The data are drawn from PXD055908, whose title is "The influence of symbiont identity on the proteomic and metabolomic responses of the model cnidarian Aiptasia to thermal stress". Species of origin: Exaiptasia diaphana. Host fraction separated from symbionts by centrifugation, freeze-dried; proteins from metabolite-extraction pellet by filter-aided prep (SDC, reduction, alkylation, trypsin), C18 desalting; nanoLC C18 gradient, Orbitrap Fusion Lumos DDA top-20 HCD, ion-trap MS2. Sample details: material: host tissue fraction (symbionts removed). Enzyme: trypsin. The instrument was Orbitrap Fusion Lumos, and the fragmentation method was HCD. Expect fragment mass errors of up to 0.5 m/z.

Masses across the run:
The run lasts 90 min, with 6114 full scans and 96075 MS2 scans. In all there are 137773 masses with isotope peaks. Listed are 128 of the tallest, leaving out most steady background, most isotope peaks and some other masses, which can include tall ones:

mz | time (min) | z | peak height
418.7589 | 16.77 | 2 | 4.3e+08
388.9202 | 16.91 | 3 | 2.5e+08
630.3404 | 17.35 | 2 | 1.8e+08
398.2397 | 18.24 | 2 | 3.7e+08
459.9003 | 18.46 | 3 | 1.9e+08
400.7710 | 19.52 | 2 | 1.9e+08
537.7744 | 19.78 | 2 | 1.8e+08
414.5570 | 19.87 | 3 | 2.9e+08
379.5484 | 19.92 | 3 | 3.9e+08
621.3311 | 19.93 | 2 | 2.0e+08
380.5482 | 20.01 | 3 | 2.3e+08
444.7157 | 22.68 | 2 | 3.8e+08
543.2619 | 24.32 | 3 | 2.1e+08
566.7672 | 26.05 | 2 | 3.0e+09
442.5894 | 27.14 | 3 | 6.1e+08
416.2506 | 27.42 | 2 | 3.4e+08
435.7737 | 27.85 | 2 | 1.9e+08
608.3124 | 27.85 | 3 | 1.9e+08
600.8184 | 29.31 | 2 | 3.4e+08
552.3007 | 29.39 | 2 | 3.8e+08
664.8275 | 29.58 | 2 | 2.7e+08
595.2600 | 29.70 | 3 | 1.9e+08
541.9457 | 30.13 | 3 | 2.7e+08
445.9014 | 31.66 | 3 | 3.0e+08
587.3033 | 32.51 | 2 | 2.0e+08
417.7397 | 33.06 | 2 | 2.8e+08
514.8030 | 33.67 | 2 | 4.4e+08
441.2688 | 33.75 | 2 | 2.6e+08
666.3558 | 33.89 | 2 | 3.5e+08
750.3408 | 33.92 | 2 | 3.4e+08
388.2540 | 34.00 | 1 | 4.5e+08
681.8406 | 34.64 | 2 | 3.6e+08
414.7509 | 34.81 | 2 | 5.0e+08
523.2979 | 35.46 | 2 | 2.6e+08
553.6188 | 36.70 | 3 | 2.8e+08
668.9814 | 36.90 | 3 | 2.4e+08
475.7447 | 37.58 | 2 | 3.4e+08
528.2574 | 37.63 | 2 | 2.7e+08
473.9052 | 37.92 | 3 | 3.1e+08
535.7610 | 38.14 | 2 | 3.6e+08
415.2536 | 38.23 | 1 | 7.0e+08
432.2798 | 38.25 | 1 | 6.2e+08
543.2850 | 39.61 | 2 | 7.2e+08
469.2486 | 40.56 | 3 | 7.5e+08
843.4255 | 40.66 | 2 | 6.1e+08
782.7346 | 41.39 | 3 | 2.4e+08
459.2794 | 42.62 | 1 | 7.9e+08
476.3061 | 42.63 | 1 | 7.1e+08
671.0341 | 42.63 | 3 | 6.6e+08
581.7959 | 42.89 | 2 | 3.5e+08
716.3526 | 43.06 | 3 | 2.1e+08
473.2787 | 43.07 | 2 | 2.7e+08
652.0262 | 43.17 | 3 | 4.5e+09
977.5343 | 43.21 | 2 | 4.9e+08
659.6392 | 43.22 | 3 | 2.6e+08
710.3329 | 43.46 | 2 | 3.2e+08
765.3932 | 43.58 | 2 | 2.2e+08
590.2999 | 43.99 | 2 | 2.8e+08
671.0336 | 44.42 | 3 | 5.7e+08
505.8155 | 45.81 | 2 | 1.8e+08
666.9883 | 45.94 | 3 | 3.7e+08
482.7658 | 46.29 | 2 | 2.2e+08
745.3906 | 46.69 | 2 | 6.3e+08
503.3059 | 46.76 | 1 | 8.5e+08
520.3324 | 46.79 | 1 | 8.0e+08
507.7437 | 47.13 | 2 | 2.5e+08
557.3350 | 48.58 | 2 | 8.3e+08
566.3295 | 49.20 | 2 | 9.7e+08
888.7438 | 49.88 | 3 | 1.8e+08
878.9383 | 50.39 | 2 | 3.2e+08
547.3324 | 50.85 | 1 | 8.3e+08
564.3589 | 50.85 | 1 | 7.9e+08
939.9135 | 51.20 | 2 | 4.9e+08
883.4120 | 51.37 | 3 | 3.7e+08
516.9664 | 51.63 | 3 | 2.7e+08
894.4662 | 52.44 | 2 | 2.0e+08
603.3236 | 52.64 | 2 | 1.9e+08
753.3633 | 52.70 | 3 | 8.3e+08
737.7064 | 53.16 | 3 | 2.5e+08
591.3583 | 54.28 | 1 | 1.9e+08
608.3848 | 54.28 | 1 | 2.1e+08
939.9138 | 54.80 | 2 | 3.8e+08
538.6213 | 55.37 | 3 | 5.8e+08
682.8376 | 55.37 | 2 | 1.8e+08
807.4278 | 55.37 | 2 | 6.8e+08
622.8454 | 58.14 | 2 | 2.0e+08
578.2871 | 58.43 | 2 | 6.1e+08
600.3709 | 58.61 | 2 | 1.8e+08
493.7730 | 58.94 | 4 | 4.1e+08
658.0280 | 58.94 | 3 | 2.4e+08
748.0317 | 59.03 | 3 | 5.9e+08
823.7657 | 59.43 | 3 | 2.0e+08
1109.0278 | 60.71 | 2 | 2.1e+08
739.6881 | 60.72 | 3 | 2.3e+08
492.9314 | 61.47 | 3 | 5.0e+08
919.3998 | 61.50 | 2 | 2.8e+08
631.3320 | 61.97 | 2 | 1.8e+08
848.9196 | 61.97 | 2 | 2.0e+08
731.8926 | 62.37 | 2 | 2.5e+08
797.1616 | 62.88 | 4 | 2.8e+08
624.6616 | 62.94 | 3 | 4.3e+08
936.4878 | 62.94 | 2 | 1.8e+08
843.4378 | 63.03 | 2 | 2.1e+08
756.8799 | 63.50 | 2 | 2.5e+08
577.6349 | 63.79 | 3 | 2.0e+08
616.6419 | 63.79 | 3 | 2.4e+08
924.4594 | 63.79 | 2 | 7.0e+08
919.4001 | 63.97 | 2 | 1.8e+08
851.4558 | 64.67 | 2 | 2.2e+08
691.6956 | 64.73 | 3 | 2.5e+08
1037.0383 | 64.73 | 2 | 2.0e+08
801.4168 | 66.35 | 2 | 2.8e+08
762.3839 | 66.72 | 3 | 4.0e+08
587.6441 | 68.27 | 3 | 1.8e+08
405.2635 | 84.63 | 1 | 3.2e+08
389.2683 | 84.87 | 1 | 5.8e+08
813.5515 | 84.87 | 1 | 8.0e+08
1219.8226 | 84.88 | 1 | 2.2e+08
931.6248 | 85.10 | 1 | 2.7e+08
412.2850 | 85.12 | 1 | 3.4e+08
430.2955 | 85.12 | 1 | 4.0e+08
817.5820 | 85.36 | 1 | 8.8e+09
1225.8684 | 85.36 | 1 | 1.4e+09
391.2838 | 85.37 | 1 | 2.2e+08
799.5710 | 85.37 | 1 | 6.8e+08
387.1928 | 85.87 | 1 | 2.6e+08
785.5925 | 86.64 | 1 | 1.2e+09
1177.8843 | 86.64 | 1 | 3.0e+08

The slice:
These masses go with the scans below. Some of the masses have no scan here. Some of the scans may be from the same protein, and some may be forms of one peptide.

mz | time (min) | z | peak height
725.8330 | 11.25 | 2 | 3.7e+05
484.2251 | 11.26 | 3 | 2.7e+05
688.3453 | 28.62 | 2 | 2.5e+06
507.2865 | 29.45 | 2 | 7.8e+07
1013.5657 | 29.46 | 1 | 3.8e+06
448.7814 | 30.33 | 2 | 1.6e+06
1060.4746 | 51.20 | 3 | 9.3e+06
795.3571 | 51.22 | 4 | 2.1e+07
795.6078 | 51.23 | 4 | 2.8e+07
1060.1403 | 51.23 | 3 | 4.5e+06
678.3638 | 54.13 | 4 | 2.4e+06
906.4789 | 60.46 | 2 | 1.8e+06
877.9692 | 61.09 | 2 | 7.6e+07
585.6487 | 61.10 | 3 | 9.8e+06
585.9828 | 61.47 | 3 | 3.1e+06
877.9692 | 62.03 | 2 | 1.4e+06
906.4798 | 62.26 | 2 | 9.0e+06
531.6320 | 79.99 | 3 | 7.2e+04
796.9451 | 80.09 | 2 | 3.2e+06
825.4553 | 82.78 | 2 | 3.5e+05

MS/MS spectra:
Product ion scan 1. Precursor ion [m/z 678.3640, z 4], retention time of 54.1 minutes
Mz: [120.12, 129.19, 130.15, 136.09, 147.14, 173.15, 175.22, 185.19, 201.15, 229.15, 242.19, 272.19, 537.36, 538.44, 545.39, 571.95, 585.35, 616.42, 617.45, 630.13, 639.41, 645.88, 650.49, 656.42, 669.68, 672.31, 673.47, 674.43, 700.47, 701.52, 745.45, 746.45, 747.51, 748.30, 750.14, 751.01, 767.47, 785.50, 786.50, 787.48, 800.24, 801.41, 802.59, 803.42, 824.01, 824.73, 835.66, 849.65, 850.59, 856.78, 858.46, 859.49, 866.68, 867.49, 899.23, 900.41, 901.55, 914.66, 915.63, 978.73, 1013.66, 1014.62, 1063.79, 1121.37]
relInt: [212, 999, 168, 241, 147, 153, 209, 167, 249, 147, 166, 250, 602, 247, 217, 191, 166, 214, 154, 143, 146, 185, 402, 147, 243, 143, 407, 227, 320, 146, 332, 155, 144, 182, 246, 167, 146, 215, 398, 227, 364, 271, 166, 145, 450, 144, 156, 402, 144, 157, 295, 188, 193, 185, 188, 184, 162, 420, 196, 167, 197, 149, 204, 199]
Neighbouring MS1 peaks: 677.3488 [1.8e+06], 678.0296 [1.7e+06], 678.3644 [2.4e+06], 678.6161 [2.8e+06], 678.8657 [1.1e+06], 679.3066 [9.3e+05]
Marked peaks: 129.19 (y1-H2O), 824.01 (y23^3), 914.66 (y8), 849.65 (y16^2 or b16^2), 136.09 (imm. Y), 785.50 (b15^2 or b7), 1063.79 (y20^2 or b20-H2O^2), 1013.66 (y9), 915.63 (y8 iso1), 899.23 (b17^2), 585.35 (b5), 242.19 (b2), 1014.62 (y9 iso1), 147.14 (y1), 767.47 (b7-H2O)
ID: KIDNNEADLITLDGGKVYIAGTVYK
ID confidence: favoured, 75%
Also possible: none of these (outside chance, 25%)
Protein: Transferrin-like domain-containing protein (A0A913YRB0), if the peptide is right

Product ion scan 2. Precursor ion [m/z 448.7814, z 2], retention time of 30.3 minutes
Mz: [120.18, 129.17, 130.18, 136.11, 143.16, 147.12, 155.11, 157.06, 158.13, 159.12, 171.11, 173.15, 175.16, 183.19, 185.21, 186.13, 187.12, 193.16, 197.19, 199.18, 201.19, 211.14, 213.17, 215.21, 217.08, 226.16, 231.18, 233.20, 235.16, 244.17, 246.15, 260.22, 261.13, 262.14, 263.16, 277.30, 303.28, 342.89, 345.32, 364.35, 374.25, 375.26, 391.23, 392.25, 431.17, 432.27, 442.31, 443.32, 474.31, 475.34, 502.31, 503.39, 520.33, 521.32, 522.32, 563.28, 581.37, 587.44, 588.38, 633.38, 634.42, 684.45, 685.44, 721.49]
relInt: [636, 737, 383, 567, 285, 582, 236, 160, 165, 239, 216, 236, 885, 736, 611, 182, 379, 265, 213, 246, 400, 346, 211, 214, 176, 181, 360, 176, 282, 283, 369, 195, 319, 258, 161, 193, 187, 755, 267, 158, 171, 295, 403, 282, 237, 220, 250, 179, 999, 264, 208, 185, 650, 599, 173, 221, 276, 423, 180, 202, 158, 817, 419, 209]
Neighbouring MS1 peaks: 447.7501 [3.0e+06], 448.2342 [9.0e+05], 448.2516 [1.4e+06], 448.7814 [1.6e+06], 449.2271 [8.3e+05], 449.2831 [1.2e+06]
Marked peaks: 474.31 (y4), 175.16 (y1), 684.45 (y6), 342.89 (y6^2), 185.21 (a2), 587.44 (y5), 685.44 (y6 iso1), 375.26 (y3), 475.34 (y4 iso1), 213.17 (b2), 588.38 (y5 iso1), 158.13 (y1-NH3)
ID: LVPIVAER
ID confidence: probable, 95%
Protein: Transferrin-like domain-containing protein (A0A913YRB0)

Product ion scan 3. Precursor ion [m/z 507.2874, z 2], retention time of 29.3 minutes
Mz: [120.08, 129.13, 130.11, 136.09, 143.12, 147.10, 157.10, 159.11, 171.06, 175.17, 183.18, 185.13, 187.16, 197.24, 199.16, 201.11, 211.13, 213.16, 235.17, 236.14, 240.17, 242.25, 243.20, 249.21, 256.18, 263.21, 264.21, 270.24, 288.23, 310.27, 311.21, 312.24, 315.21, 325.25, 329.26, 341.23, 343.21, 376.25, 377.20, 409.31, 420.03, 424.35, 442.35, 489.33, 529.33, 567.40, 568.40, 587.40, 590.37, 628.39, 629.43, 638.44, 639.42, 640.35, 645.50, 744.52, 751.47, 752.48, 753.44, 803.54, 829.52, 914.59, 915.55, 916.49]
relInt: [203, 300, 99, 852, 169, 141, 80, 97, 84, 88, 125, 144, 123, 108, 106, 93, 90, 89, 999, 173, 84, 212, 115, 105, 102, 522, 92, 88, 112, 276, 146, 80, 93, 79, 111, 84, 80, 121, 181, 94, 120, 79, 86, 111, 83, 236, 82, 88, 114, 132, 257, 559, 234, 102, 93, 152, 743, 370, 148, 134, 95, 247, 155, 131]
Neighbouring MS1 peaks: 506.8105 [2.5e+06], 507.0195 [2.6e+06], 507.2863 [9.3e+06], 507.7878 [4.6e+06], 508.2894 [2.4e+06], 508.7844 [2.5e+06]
Marked peaks: 235.17 (a2), 136.09 (imm. Y), 751.47 (y7), 638.44 (y6), 263.21 (b2), 752.48 (y7 iso1), 129.13 (y1-H2O), 310.27 (y2), 914.59 (y8), 567.40 (y5), 639.42 (y6 iso1), 915.55 (y8 iso1), 147.10 (y1), 376.25 (b3), 409.31 (y3), 587.40 (b6-H2O), 568.40 (y5 iso1)
ID: VYIAGTVYK
ID confidence: secure, 99%
Protein: Transferrin-like domain-containing protein (A0A913YRB0)

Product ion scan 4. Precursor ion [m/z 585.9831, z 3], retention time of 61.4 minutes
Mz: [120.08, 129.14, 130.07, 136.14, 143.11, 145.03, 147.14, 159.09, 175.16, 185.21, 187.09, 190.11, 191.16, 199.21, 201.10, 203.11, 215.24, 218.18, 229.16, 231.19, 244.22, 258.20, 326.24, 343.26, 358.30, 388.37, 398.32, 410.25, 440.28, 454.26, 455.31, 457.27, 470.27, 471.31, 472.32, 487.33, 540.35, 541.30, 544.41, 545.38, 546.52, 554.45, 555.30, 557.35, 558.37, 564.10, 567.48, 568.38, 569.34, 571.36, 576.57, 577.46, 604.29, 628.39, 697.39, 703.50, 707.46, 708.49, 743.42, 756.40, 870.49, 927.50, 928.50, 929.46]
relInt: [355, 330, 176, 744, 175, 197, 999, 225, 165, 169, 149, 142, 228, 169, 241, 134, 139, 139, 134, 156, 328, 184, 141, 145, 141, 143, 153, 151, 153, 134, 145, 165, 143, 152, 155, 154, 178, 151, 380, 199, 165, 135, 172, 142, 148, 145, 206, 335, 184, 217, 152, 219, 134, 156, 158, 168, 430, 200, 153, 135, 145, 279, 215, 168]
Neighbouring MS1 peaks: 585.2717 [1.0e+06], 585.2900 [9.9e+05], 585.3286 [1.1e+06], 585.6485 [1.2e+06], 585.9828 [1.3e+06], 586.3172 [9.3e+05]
Marked peaks: 147.14 (y1), 136.14 (imm. Y), 707.46 (y7), 544.41 (y6), 129.14 (y1-H2O), 244.22 (y5^2), 927.50 (y9), 708.49 (y7 iso1), 697.39 (b8-H2O), 231.19 (b2), 487.33 (y5), 870.49 (y8), 388.37 (y4), 470.27 (b5-H2O or y5-NH3), 218.18 (y2), 203.11 (a2)
ID: TESIGLGGLGYYGVAVAK selected as M+1
ID confidence: secure, 99%
Protein: Transferrin-like domain-containing protein (A0A913YRB0)

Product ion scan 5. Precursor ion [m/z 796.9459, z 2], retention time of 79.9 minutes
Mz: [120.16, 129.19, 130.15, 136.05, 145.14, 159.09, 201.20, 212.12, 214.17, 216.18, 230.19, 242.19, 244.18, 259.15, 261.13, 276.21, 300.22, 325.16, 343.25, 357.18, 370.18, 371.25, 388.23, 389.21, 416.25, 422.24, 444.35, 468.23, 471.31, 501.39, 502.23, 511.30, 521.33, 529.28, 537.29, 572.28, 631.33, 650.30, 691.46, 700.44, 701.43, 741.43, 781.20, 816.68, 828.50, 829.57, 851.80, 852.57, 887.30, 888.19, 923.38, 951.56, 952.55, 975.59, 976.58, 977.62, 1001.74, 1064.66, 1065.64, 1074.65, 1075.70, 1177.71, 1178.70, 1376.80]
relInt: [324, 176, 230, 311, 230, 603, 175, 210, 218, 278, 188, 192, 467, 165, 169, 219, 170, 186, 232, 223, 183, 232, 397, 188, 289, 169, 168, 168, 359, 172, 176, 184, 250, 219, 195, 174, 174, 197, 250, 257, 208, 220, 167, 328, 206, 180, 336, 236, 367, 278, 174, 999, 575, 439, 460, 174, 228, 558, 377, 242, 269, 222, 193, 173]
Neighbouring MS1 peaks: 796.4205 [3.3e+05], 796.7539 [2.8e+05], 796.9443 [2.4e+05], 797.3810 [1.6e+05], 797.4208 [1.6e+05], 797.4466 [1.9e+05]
Marked peaks: 951.56 (y8), 159.09 (imm. W), 952.55 (y8 iso1), 1064.66 (y9), 244.18 (y2-NH3), 388.23 (a4), 1065.64 (y9 iso1), 120.16 (imm. F), 136.05 (imm. Y), 416.25 (b4), 521.33 (y4), 852.57 (b8), 145.14 (a2), 130.15 (y1-NH3), 357.18 (y3-NH3), 1177.71 (y10), 741.43 (y6), 529.28 (b5), 212.12 (b3-H2O), 1178.70 (y10 iso1), 230.19 (b3), 511.30 (b5-H2O), 129.19 (y1-H2O), 501.39 (a5), 261.13 (y2)
ID: TAGWILPIGYFLNK
ID confidence: secure, 98%
Protein: Transferrin-like domain-containing protein (A0A913YRB0)

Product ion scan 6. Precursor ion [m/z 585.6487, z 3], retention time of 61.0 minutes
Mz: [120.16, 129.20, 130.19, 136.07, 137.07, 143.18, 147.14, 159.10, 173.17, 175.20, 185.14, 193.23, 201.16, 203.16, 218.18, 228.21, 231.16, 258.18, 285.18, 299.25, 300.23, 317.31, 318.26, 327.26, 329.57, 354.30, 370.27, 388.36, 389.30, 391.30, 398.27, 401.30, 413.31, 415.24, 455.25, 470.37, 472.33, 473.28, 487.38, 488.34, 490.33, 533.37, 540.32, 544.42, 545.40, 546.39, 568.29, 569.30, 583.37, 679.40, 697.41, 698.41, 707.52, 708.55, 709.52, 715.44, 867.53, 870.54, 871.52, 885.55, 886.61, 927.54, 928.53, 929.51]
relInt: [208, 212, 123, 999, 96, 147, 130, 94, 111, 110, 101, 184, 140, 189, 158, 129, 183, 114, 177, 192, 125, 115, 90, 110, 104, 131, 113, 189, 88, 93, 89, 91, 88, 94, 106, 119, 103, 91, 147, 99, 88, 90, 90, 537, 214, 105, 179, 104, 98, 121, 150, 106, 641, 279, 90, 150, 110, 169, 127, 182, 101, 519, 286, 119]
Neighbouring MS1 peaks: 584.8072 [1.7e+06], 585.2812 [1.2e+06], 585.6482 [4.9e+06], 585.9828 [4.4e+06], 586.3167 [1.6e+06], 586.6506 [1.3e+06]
Marked peaks: 136.07 (imm. Y), 707.52 (y7), 544.42 (y6), 927.54 (y9), 928.53 (y9 iso1), 708.55 (y7 iso1), 545.40 (y6 iso1), 129.20 (y1-H2O), 299.25 (y3-H2O), 388.36 (y4), 203.16 (a2), 231.16 (b2), 885.55 (b10), 870.54 (y8), 218.18 (y2), 697.41 (b8-H2O), 715.44 (b8), 487.38 (y5), 201.16 (y2-NH3), 354.30 (y7^2), 147.14 (y1), 470.37 (y5-NH3 or b5-H2O), 317.31 (y3), 370.27 (y4-H2O), 867.53 (b10-H2O), 886.61 (b10 iso1), 583.37 (b6-H2O), 413.31 (b4-H2O)
ID: TESIGLGGLGYYGVAVAK
ID confidence: secure, 99%
Protein: Transferrin-like domain-containing protein (A0A913YRB0)

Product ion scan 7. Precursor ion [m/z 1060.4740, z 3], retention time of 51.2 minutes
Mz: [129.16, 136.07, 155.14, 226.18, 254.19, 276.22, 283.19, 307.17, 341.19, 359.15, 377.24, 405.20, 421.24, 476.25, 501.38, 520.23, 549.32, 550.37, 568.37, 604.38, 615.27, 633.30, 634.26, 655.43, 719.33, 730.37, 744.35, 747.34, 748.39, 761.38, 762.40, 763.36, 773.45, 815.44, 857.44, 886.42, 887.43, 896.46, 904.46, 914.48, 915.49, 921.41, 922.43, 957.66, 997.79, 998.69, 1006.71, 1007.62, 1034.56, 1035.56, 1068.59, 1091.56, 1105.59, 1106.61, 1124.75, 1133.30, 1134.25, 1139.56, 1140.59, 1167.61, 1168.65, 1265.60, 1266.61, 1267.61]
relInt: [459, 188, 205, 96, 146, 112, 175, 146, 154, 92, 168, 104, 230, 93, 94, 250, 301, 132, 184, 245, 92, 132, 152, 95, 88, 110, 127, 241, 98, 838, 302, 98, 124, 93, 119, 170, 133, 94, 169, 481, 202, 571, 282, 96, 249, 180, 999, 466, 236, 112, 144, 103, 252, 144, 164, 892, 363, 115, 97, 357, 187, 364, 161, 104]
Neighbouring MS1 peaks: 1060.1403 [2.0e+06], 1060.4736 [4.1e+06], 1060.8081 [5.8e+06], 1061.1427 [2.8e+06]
Marked peaks: 1006.71 (y17^2), 1133.30 (y20^2), 761.38 (y6), 921.41 (y7), 914.48 (b7 or y15^2), 129.16 (y1-H2O), 1265.60 (y10), 1167.61 (b10), 762.40 (y6 iso1), 549.32 (y4), 922.43 (y7 iso1), 1105.59 (y9), 1034.56 (y8), 421.24 (y3), 136.07 (imm. Y), 1168.65 (b10 iso1), 568.37 (b4), 283.19 (a2), 904.46 (y7-NH3), 1266.61 (y10 iso1), 307.17 (y2), 1068.59 (b9), 1106.61 (y9 iso1), 744.35 (y6-NH3), 1035.56 (y8 iso1), 957.66 (b17^2), 655.43 (b5), 896.46 (b7-H2O), 815.44 (b6)
ID: YFKESC(+57.02)VPGVPSGYDNLC(+57.02)ALC(+57.02)PDKNC(+57.02)K selected as M+1
ID confidence: probable, 95%
Protein: Transferrin-like domain-containing protein (A0A913YRB0)

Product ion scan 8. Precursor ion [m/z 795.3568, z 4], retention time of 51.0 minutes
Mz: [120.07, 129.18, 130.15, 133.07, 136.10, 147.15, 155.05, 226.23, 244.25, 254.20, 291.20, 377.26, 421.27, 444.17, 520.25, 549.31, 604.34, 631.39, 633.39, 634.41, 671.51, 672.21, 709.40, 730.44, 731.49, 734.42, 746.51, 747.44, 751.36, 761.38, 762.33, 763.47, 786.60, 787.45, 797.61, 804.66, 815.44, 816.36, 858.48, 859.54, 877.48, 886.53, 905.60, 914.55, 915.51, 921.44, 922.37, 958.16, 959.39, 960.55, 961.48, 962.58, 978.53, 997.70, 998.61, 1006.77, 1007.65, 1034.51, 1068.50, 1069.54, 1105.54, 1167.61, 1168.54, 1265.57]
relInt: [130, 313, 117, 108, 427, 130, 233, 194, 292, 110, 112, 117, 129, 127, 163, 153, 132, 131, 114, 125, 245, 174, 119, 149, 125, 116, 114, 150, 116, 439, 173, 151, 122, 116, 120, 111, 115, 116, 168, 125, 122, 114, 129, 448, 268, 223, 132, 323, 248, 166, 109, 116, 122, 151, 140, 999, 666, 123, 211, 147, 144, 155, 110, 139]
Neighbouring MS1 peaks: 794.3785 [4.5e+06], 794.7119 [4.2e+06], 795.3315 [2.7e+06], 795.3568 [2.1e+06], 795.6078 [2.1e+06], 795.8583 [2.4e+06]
Marked peaks: 1006.77 (y17^2), 914.55 (y15^2), 761.38 (y6), 136.10 (imm. Y), 129.18 (y1-H2O), 921.44 (y7), 1068.50 (b9), 762.33 (y6 iso1), 1167.61 (b10), 549.31 (y4), 1069.54 (b9 iso1), 1105.54 (y9), 1265.57 (y10), 922.37 (y7 iso1), 120.07 (imm. F), 147.15 (y1), 421.27 (y3 or b3-H2O), 905.60 (y15-H2O^2), 1034.51 (y8), 786.60 (b14^2), 815.44 (b6), 804.66 (y13^2), 1168.54 (b10 iso1)
ID: YFKESC(+57.02)VPGVPSGYDNLC(+57.02)ALC(+57.02)PDKNC(+57.02)K
ID confidence: secure, 99%
Protein: Transferrin-like domain-containing protein (A0A913YRB0)

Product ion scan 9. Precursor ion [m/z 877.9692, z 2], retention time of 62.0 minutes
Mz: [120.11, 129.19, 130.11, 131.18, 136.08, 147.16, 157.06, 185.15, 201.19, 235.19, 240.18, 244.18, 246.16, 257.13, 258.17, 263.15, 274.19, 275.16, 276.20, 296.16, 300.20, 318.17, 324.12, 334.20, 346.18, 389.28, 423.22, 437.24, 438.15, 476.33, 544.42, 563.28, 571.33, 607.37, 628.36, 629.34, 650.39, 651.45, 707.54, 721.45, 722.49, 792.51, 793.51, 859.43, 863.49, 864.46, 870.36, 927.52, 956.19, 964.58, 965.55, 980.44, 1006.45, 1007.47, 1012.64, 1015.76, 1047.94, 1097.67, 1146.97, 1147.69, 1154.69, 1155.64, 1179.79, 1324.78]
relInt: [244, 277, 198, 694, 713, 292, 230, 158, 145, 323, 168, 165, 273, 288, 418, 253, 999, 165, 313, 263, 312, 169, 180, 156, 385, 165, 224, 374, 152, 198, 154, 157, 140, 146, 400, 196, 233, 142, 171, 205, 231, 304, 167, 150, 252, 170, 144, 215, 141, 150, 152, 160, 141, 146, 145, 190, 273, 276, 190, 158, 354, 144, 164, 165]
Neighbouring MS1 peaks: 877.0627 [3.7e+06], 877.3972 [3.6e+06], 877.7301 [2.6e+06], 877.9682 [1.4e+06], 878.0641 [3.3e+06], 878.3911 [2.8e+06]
The same neutral mass as scan 6, in a different charge state. Recurring here: that scan's y1, y6, y7, y8 and y9.
Marked peaks: 136.08 (imm. Y), 1154.69 (y12), 300.20 (b3-H2O), 147.16 (y1), 129.19 (y1-H2O), 1097.67 (y11), 927.52 (y9), 707.54 (y7), 318.17 (b3), 1324.78 (y14), 544.42 (y6), 201.19 (y2-NH3), 1155.64 (y12 iso1), 870.36 (y8)
ID: TESIGLGGLGYYGVAVAK
ID confidence: secure, 99%
Protein: Transferrin-like domain-containing protein (A0A913YRB0)

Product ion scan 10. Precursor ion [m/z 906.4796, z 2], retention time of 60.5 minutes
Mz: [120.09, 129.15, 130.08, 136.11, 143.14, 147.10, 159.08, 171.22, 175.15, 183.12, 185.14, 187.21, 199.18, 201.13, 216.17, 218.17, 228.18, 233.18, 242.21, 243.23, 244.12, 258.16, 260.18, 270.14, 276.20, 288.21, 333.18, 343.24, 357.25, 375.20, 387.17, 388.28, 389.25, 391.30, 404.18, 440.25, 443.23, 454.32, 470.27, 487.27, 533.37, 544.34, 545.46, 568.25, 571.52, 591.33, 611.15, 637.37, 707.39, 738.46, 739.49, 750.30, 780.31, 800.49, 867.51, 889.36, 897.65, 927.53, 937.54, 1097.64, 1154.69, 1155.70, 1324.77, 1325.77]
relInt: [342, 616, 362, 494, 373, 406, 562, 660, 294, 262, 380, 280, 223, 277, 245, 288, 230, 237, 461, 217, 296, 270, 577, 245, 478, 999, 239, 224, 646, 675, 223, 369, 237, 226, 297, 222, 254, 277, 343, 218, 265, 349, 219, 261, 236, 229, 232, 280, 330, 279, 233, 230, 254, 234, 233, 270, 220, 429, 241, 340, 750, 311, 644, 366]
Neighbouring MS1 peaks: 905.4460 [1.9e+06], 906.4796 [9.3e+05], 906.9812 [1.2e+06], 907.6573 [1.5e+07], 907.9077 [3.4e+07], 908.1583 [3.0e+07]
Compared with scan 6, this peptide measures about 57.02 Da heavier. Shared peaks include scan 6's y1, y2, y4, y5, y6, y7 and y9. Moved by the same mass: that scan's b2 to 288.21.
Marked peaks: 288.21 (b2), 1154.69 (y12), 375.20 (b3), 357.25 (b3-H2O), 1324.77 (y14), 129.15 (y1-H2O), 260.18 (a2), 159.08 (b1), 136.11 (imm. Y), 927.53 (y9), 147.10 (y1), 388.28 (y4), 544.34 (y6), 470.27 (b4-H2O), 1097.64 (y11), 707.39 (y7), 1155.70 (y12 iso1), 218.17 (y2), 201.13 (y2-NH3), 270.14 (b2-H2O), 867.51 (b9-H2O), 897.65 (parent-H2O^2), 487.27 (y5)
ID: (+57.02)-TESIGLGGLGYYGVAVAK
ID confidence: probable, 90%
Protein: Transferrin-like domain-containing protein (A0A913YRB0)

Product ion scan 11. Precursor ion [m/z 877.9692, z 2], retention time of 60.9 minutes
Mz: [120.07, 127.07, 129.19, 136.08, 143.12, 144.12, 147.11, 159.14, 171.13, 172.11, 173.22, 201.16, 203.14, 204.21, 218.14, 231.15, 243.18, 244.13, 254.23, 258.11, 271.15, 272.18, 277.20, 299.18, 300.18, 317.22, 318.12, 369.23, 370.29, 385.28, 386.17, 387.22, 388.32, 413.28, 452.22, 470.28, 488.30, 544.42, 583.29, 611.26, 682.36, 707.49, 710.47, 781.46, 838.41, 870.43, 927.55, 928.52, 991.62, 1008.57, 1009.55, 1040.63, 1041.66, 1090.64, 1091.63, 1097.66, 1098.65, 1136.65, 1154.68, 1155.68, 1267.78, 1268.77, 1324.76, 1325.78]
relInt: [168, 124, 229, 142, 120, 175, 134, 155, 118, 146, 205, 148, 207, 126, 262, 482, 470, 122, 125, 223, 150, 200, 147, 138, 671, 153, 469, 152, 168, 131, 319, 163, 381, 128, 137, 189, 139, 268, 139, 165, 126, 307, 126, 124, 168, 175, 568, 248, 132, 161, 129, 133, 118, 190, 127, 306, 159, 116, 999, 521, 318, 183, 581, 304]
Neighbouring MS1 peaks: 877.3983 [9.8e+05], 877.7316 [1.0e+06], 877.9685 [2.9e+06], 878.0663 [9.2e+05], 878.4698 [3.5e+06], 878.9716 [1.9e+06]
The same precursor as scan 9. Recurring here: that scan's y1, y6, y7, y8, y9, y11, y12 and y14.
Marked peaks: 1154.68 (y12), 300.18 (b3-H2O), 1324.76 (y14), 927.55 (y9), 1155.68 (y12 iso1), 231.15 (b2), 318.12 (b3), 388.32 (y4), 1267.78 (y13), 707.49 (y7), 1097.66 (y11), 1325.78 (y14 iso1), 544.42 (y6), 218.14 (y2), 928.52 (y9 iso1), 129.19 (y1-H2O), 203.14 (a2), 470.28 (b5-H2O), 870.43 (y8), 370.29 (y4-H2O), 1098.65 (y11 iso1), 317.22 (y3), 201.16 (y2-NH3), 136.08 (imm. Y), 583.29 (b6-H2O), 488.30 (b5), 299.18 (y3-H2O), 147.11 (y1), 1040.63 (y10), 413.28 (b4-H2O), 1136.65 (y12-H2O)
ID: TESIGLGGLGYYGVAVAK
ID confidence: secure, 99%
Protein: Transferrin-like domain-containing protein (A0A913YRB0)

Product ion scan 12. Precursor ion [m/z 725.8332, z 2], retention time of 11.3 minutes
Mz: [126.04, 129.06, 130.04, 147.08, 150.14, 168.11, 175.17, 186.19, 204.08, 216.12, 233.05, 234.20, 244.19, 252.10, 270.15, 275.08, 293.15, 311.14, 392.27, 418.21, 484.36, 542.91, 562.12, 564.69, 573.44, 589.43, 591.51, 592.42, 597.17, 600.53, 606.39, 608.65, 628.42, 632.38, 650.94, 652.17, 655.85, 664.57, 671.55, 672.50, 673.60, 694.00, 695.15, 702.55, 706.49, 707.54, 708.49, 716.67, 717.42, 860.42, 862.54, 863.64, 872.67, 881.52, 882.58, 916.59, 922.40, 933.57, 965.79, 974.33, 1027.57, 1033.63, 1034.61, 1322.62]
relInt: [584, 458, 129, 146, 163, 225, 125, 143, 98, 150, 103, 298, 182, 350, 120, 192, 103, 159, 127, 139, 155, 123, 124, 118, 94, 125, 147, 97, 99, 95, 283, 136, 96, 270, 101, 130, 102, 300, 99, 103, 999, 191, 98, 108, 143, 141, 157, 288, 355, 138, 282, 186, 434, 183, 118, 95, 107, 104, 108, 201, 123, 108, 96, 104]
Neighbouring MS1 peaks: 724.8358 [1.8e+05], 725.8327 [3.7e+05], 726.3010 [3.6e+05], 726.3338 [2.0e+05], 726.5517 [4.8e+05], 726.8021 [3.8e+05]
Marked peaks: 129.06 (y1-H2O), 234.20 (y2), 632.38 (b6), 168.11 (b2-H2O), 591.51 (y6), 147.08 (y1), 706.49 (y7), 186.19 (b2), 860.42 (b8), 392.27 (y4), 1322.62 (y13), 933.57 (y9), 916.59 (y9-NH3), 573.44 (y6-H2O)
ID: KGC(+57.02)GDNIDAQSASK
ID confidence: secure, 99%
Protein: Transferrin-like domain-containing protein (A0A913YRB0)

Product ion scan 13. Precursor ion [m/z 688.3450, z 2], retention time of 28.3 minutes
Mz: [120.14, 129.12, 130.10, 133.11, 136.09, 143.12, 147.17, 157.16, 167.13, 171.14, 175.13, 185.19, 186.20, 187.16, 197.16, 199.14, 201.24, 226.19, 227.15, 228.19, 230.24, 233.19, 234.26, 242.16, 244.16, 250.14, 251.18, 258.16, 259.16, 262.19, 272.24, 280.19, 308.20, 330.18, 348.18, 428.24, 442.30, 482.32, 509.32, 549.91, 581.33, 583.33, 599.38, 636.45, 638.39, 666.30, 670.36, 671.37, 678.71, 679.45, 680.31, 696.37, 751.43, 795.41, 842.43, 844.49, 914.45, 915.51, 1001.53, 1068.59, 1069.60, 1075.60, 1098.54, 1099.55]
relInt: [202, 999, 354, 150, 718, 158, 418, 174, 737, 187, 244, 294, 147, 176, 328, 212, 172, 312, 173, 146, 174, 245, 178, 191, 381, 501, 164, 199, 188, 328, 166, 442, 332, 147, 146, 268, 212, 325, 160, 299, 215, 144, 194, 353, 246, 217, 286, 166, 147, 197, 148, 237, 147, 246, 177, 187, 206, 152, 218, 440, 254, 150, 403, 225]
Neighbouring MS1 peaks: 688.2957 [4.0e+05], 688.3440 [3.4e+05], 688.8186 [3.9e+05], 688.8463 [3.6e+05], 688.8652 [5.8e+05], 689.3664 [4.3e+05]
Marked peaks: 129.12 (y1-H2O), 167.13 (a1), 136.09 (imm. Y), 280.19 (a2), 1068.59 (y10), 147.17 (y1), 244.16 (y2-H2O), 308.20 (b2), 262.19 (y2), 482.32 (y4), 1069.60 (y10 iso1), 795.41 (b7), 696.37 (b6), 581.33 (y5), 679.45 (parent-H2O^2)
ID: H(+57.02)LTTGEVVGYDK
ID confidence: uncertain, 50%
Also possible: (+57.02)-HLTTGEVVGYDK (outside chance, 10%); none of these (uncertain, 40%)
The site of the modification is ambiguous.
Protein: Transferrin-like domain-containing protein (A0A913YRB0), if the peptide is right

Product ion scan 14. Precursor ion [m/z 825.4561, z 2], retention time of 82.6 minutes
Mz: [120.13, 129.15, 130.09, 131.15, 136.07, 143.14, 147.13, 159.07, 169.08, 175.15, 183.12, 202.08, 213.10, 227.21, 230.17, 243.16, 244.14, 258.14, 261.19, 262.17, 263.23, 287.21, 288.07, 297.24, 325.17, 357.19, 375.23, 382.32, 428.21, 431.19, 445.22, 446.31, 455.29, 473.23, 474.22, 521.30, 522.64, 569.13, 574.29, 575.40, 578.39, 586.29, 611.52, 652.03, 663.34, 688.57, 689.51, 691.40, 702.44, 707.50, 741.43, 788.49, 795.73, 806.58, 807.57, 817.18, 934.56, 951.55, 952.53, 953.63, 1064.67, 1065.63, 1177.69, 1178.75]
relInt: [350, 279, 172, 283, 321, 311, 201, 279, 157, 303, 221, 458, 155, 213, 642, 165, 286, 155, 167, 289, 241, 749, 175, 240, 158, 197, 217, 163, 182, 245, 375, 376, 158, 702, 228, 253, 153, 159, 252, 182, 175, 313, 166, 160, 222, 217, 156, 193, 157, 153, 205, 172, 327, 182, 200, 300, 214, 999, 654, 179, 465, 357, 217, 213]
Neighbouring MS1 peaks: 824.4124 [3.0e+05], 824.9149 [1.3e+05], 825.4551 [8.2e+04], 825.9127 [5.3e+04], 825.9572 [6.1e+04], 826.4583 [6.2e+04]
Relative to scan 5, the neutral mass is about 57.02 Da heavier. Recurring here: scan 5's y2, y4, y6, y8, y9 and y10. Shifted by that mass: scan 5's b3 to 287.21, b4 to 473.23, b5 to 586.29.
Marked peaks: 951.55 (y8), 287.21 (b3), 473.23 (b4), 952.53 (y8 iso1), 230.17 (b2), 1064.67 (y9), 202.08 (a2), 445.22 (a4), 1065.63 (y9 iso1), 120.13 (imm. F), 136.07 (imm. Y), 586.29 (b5), 244.14 (y2-NH3), 131.15 (a1), 129.15 (y1-H2O), 521.30 (y4), 474.22 (b4 iso1), 1177.69 (y10), 934.56 (y8-NH3), 741.43 (y6), 147.13 (y1), 357.19 (y3-NH3), 261.19 (y2), 243.16 (y2-H2O), 455.29 (b4-H2O)
ID: (+57.02)-TAGWILPIGYFLNK
ID confidence: favoured, 75%
Also possible: none of these (outside chance, 25%)
Protein: Transferrin-like domain-containing protein (A0A913YRB0), if the peptide is right

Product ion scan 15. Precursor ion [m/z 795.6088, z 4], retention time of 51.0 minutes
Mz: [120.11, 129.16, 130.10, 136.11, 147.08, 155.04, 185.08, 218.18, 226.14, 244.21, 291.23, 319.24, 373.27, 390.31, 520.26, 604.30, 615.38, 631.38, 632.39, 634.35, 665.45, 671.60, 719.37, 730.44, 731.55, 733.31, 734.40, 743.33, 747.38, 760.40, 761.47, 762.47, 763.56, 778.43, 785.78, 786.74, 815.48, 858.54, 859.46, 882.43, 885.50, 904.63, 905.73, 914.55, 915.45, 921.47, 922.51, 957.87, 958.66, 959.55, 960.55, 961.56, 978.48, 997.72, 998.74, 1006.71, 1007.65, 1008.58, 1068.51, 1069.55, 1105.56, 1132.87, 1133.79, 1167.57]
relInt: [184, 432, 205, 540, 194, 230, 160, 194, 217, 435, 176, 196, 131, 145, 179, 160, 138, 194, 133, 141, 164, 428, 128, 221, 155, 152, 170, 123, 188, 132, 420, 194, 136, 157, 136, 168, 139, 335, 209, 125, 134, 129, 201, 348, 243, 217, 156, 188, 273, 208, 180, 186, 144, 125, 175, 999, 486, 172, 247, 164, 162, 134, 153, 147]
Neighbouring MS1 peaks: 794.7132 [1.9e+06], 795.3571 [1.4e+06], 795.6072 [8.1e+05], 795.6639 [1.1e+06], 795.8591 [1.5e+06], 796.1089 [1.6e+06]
Marked peaks: 1006.71 (y17^2), 136.11 (imm. Y), 129.16 (y1-H2O), 671.60 (y17^3), 761.47 (y6), 914.55 (y15^2 or b7), 1068.51 (b9), 921.47 (y7), 147.08 (y1), 762.47 (y6 iso1), 120.11 (imm. F), 786.74 (b14^2), 1069.55 (b9 iso1), 1105.56 (y9), 922.51 (y7 iso1), 1167.57 (b10), 815.48 (b6)
ID: YFKESC(+57.02)VPGVPSGYDNLC(+57.02)ALC(+57.02)PDKNC(+57.02)K selected as M+1
ID confidence: probable, 90%
Protein: Transferrin-like domain-containing protein (A0A913YRB0)

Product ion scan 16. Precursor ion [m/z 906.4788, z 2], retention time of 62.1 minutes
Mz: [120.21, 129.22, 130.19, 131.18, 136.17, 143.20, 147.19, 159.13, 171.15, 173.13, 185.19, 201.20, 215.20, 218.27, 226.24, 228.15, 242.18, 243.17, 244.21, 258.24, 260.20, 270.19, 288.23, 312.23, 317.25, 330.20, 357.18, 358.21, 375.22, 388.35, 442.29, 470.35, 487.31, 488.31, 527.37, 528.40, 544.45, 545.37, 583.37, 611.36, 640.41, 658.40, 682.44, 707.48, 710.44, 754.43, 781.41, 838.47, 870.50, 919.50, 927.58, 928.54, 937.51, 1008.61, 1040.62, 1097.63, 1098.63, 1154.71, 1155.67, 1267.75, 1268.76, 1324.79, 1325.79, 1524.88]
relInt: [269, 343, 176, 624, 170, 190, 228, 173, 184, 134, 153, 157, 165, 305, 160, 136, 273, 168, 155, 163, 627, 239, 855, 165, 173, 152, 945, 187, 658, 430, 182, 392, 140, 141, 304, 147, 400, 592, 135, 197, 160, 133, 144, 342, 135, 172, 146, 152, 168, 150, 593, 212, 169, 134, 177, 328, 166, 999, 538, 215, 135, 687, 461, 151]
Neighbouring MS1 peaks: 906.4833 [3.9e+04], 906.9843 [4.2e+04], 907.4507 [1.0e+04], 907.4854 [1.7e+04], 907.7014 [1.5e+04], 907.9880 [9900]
The same precursor as scan 10, but 2 min later. The peaks in common include that scan's y4, y5, y6, y7, y9, y11, y12 and y14.
Marked peaks: 1154.71 (y12), 357.18 (b3-H2O), 288.23 (b2), 1324.79 (y14), 375.22 (b3), 260.20 (a2), 131.18 (a1), 927.58 (y9), 545.37 (b5), 1155.67 (y12 iso1), 388.35 (y4), 544.45 (y6), 470.35 (b4-H2O), 129.22 (y1-H2O), 707.48 (y7), 1097.63 (y11), 218.27 (y2), 527.37 (b5-H2O), 270.19 (b2-H2O), 147.19 (y1), 1267.75 (y13), 928.54 (y9 iso1), 358.21 (b3-H2O iso1), 1040.62 (y10), 159.13 (b1), 317.25 (y3), 754.43 (b8-H2O), 136.17 (imm. Y), 870.50 (y8), 1098.63 (y11 iso1), 640.41 (b6-H2O), 201.20 (y2-NH3), 1524.88 (y16), 488.31 (b4), 487.31 (y5), 658.40 (b6)
ID: (+57.02)-TESIGLGGLGYYGVAVAK
ID confidence: favoured, 75%
Also possible: TE(+57.02)SIGLGGLGYYGVAVAK (outside chance, 10%); none of these (outside chance, 15%)
The site of the modification is ambiguous.
Protein: Transferrin-like domain-containing protein (A0A913YRB0)

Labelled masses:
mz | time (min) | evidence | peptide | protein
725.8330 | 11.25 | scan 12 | KGC(+57.02)GDNIDAQSASK | Transferrin-like domain-containing protein (A0A913YRB0)
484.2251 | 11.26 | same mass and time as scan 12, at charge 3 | KGC(+57.02)GDNIDAQSASK | Transferrin-like domain-containing protein (A0A913YRB0)
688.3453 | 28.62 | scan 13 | H(+57.02)LTTGEVVGYDK (only a guess) | Transferrin-like domain-containing protein (A0A913YRB0), if the peptide is right
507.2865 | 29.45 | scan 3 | VYIAGTVYK | Transferrin-like domain-containing protein (A0A913YRB0)
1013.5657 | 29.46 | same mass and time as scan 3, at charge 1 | VYIAGTVYK | Transferrin-like domain-containing protein (A0A913YRB0)
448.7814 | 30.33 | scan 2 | LVPIVAER | Transferrin-like domain-containing protein (A0A913YRB0)
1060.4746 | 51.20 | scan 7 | YFKESC(+57.02)VPGVPSGYDNLC(+57.02)ALC(+57.02)PDKNC(+57.02)K selected as M+1 | Transferrin-like domain-containing protein (A0A913YRB0)
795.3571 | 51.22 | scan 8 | YFKESC(+57.02)VPGVPSGYDNLC(+57.02)ALC(+57.02)PDKNC(+57.02)K | Transferrin-like domain-containing protein (A0A913YRB0)
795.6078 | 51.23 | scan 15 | YFKESC(+57.02)VPGVPSGYDNLC(+57.02)ALC(+57.02)PDKNC(+57.02)K selected as M+1 | Transferrin-like domain-containing protein (A0A913YRB0)
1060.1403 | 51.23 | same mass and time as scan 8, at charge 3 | YFKESC(+57.02)VPGVPSGYDNLC(+57.02)ALC(+57.02)PDKNC(+57.02)K | Transferrin-like domain-containing protein (A0A913YRB0)
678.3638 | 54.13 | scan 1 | KIDNNEADLITLDGGKVYIAGTVYK (uncertain) | Transferrin-like domain-containing protein (A0A913YRB0), if the peptide is right
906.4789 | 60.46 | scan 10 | (+57.02)-TESIGLGGLGYYGVAVAK | Transferrin-like domain-containing protein (A0A913YRB0)
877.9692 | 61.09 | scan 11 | TESIGLGGLGYYGVAVAK | Transferrin-like domain-containing protein (A0A913YRB0)
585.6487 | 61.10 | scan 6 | TESIGLGGLGYYGVAVAK | Transferrin-like domain-containing protein (A0A913YRB0)
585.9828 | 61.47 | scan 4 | TESIGLGGLGYYGVAVAK selected as M+1 | Transferrin-like domain-containing protein (A0A913YRB0)
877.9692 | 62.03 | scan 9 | TESIGLGGLGYYGVAVAK | Transferrin-like domain-containing protein (A0A913YRB0)
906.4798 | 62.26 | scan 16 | (+57.02)-TESIGLGGLGYYGVAVAK (site uncertain) | Transferrin-like domain-containing protein (A0A913YRB0)
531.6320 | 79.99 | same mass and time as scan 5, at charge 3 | TAGWILPIGYFLNK | Transferrin-like domain-containing protein (A0A913YRB0)
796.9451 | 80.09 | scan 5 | TAGWILPIGYFLNK | Transferrin-like domain-containing protein (A0A913YRB0)
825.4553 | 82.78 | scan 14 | (+57.02)-TAGWILPIGYFLNK (uncertain) | Transferrin-like domain-containing protein (A0A913YRB0), if the peptide is right

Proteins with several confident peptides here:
- Scans 2, 3, 4, 5, 6, 7, 8, 9, 10, 11, 12, 15 and 16: 6 peptides of Transferrin-like domain-containing protein (A0A913YRB0). These scans cover residues 474-508, 532-545 and 551-591 of its 773 residues. Scans 1, 13 and 14 may belong here too.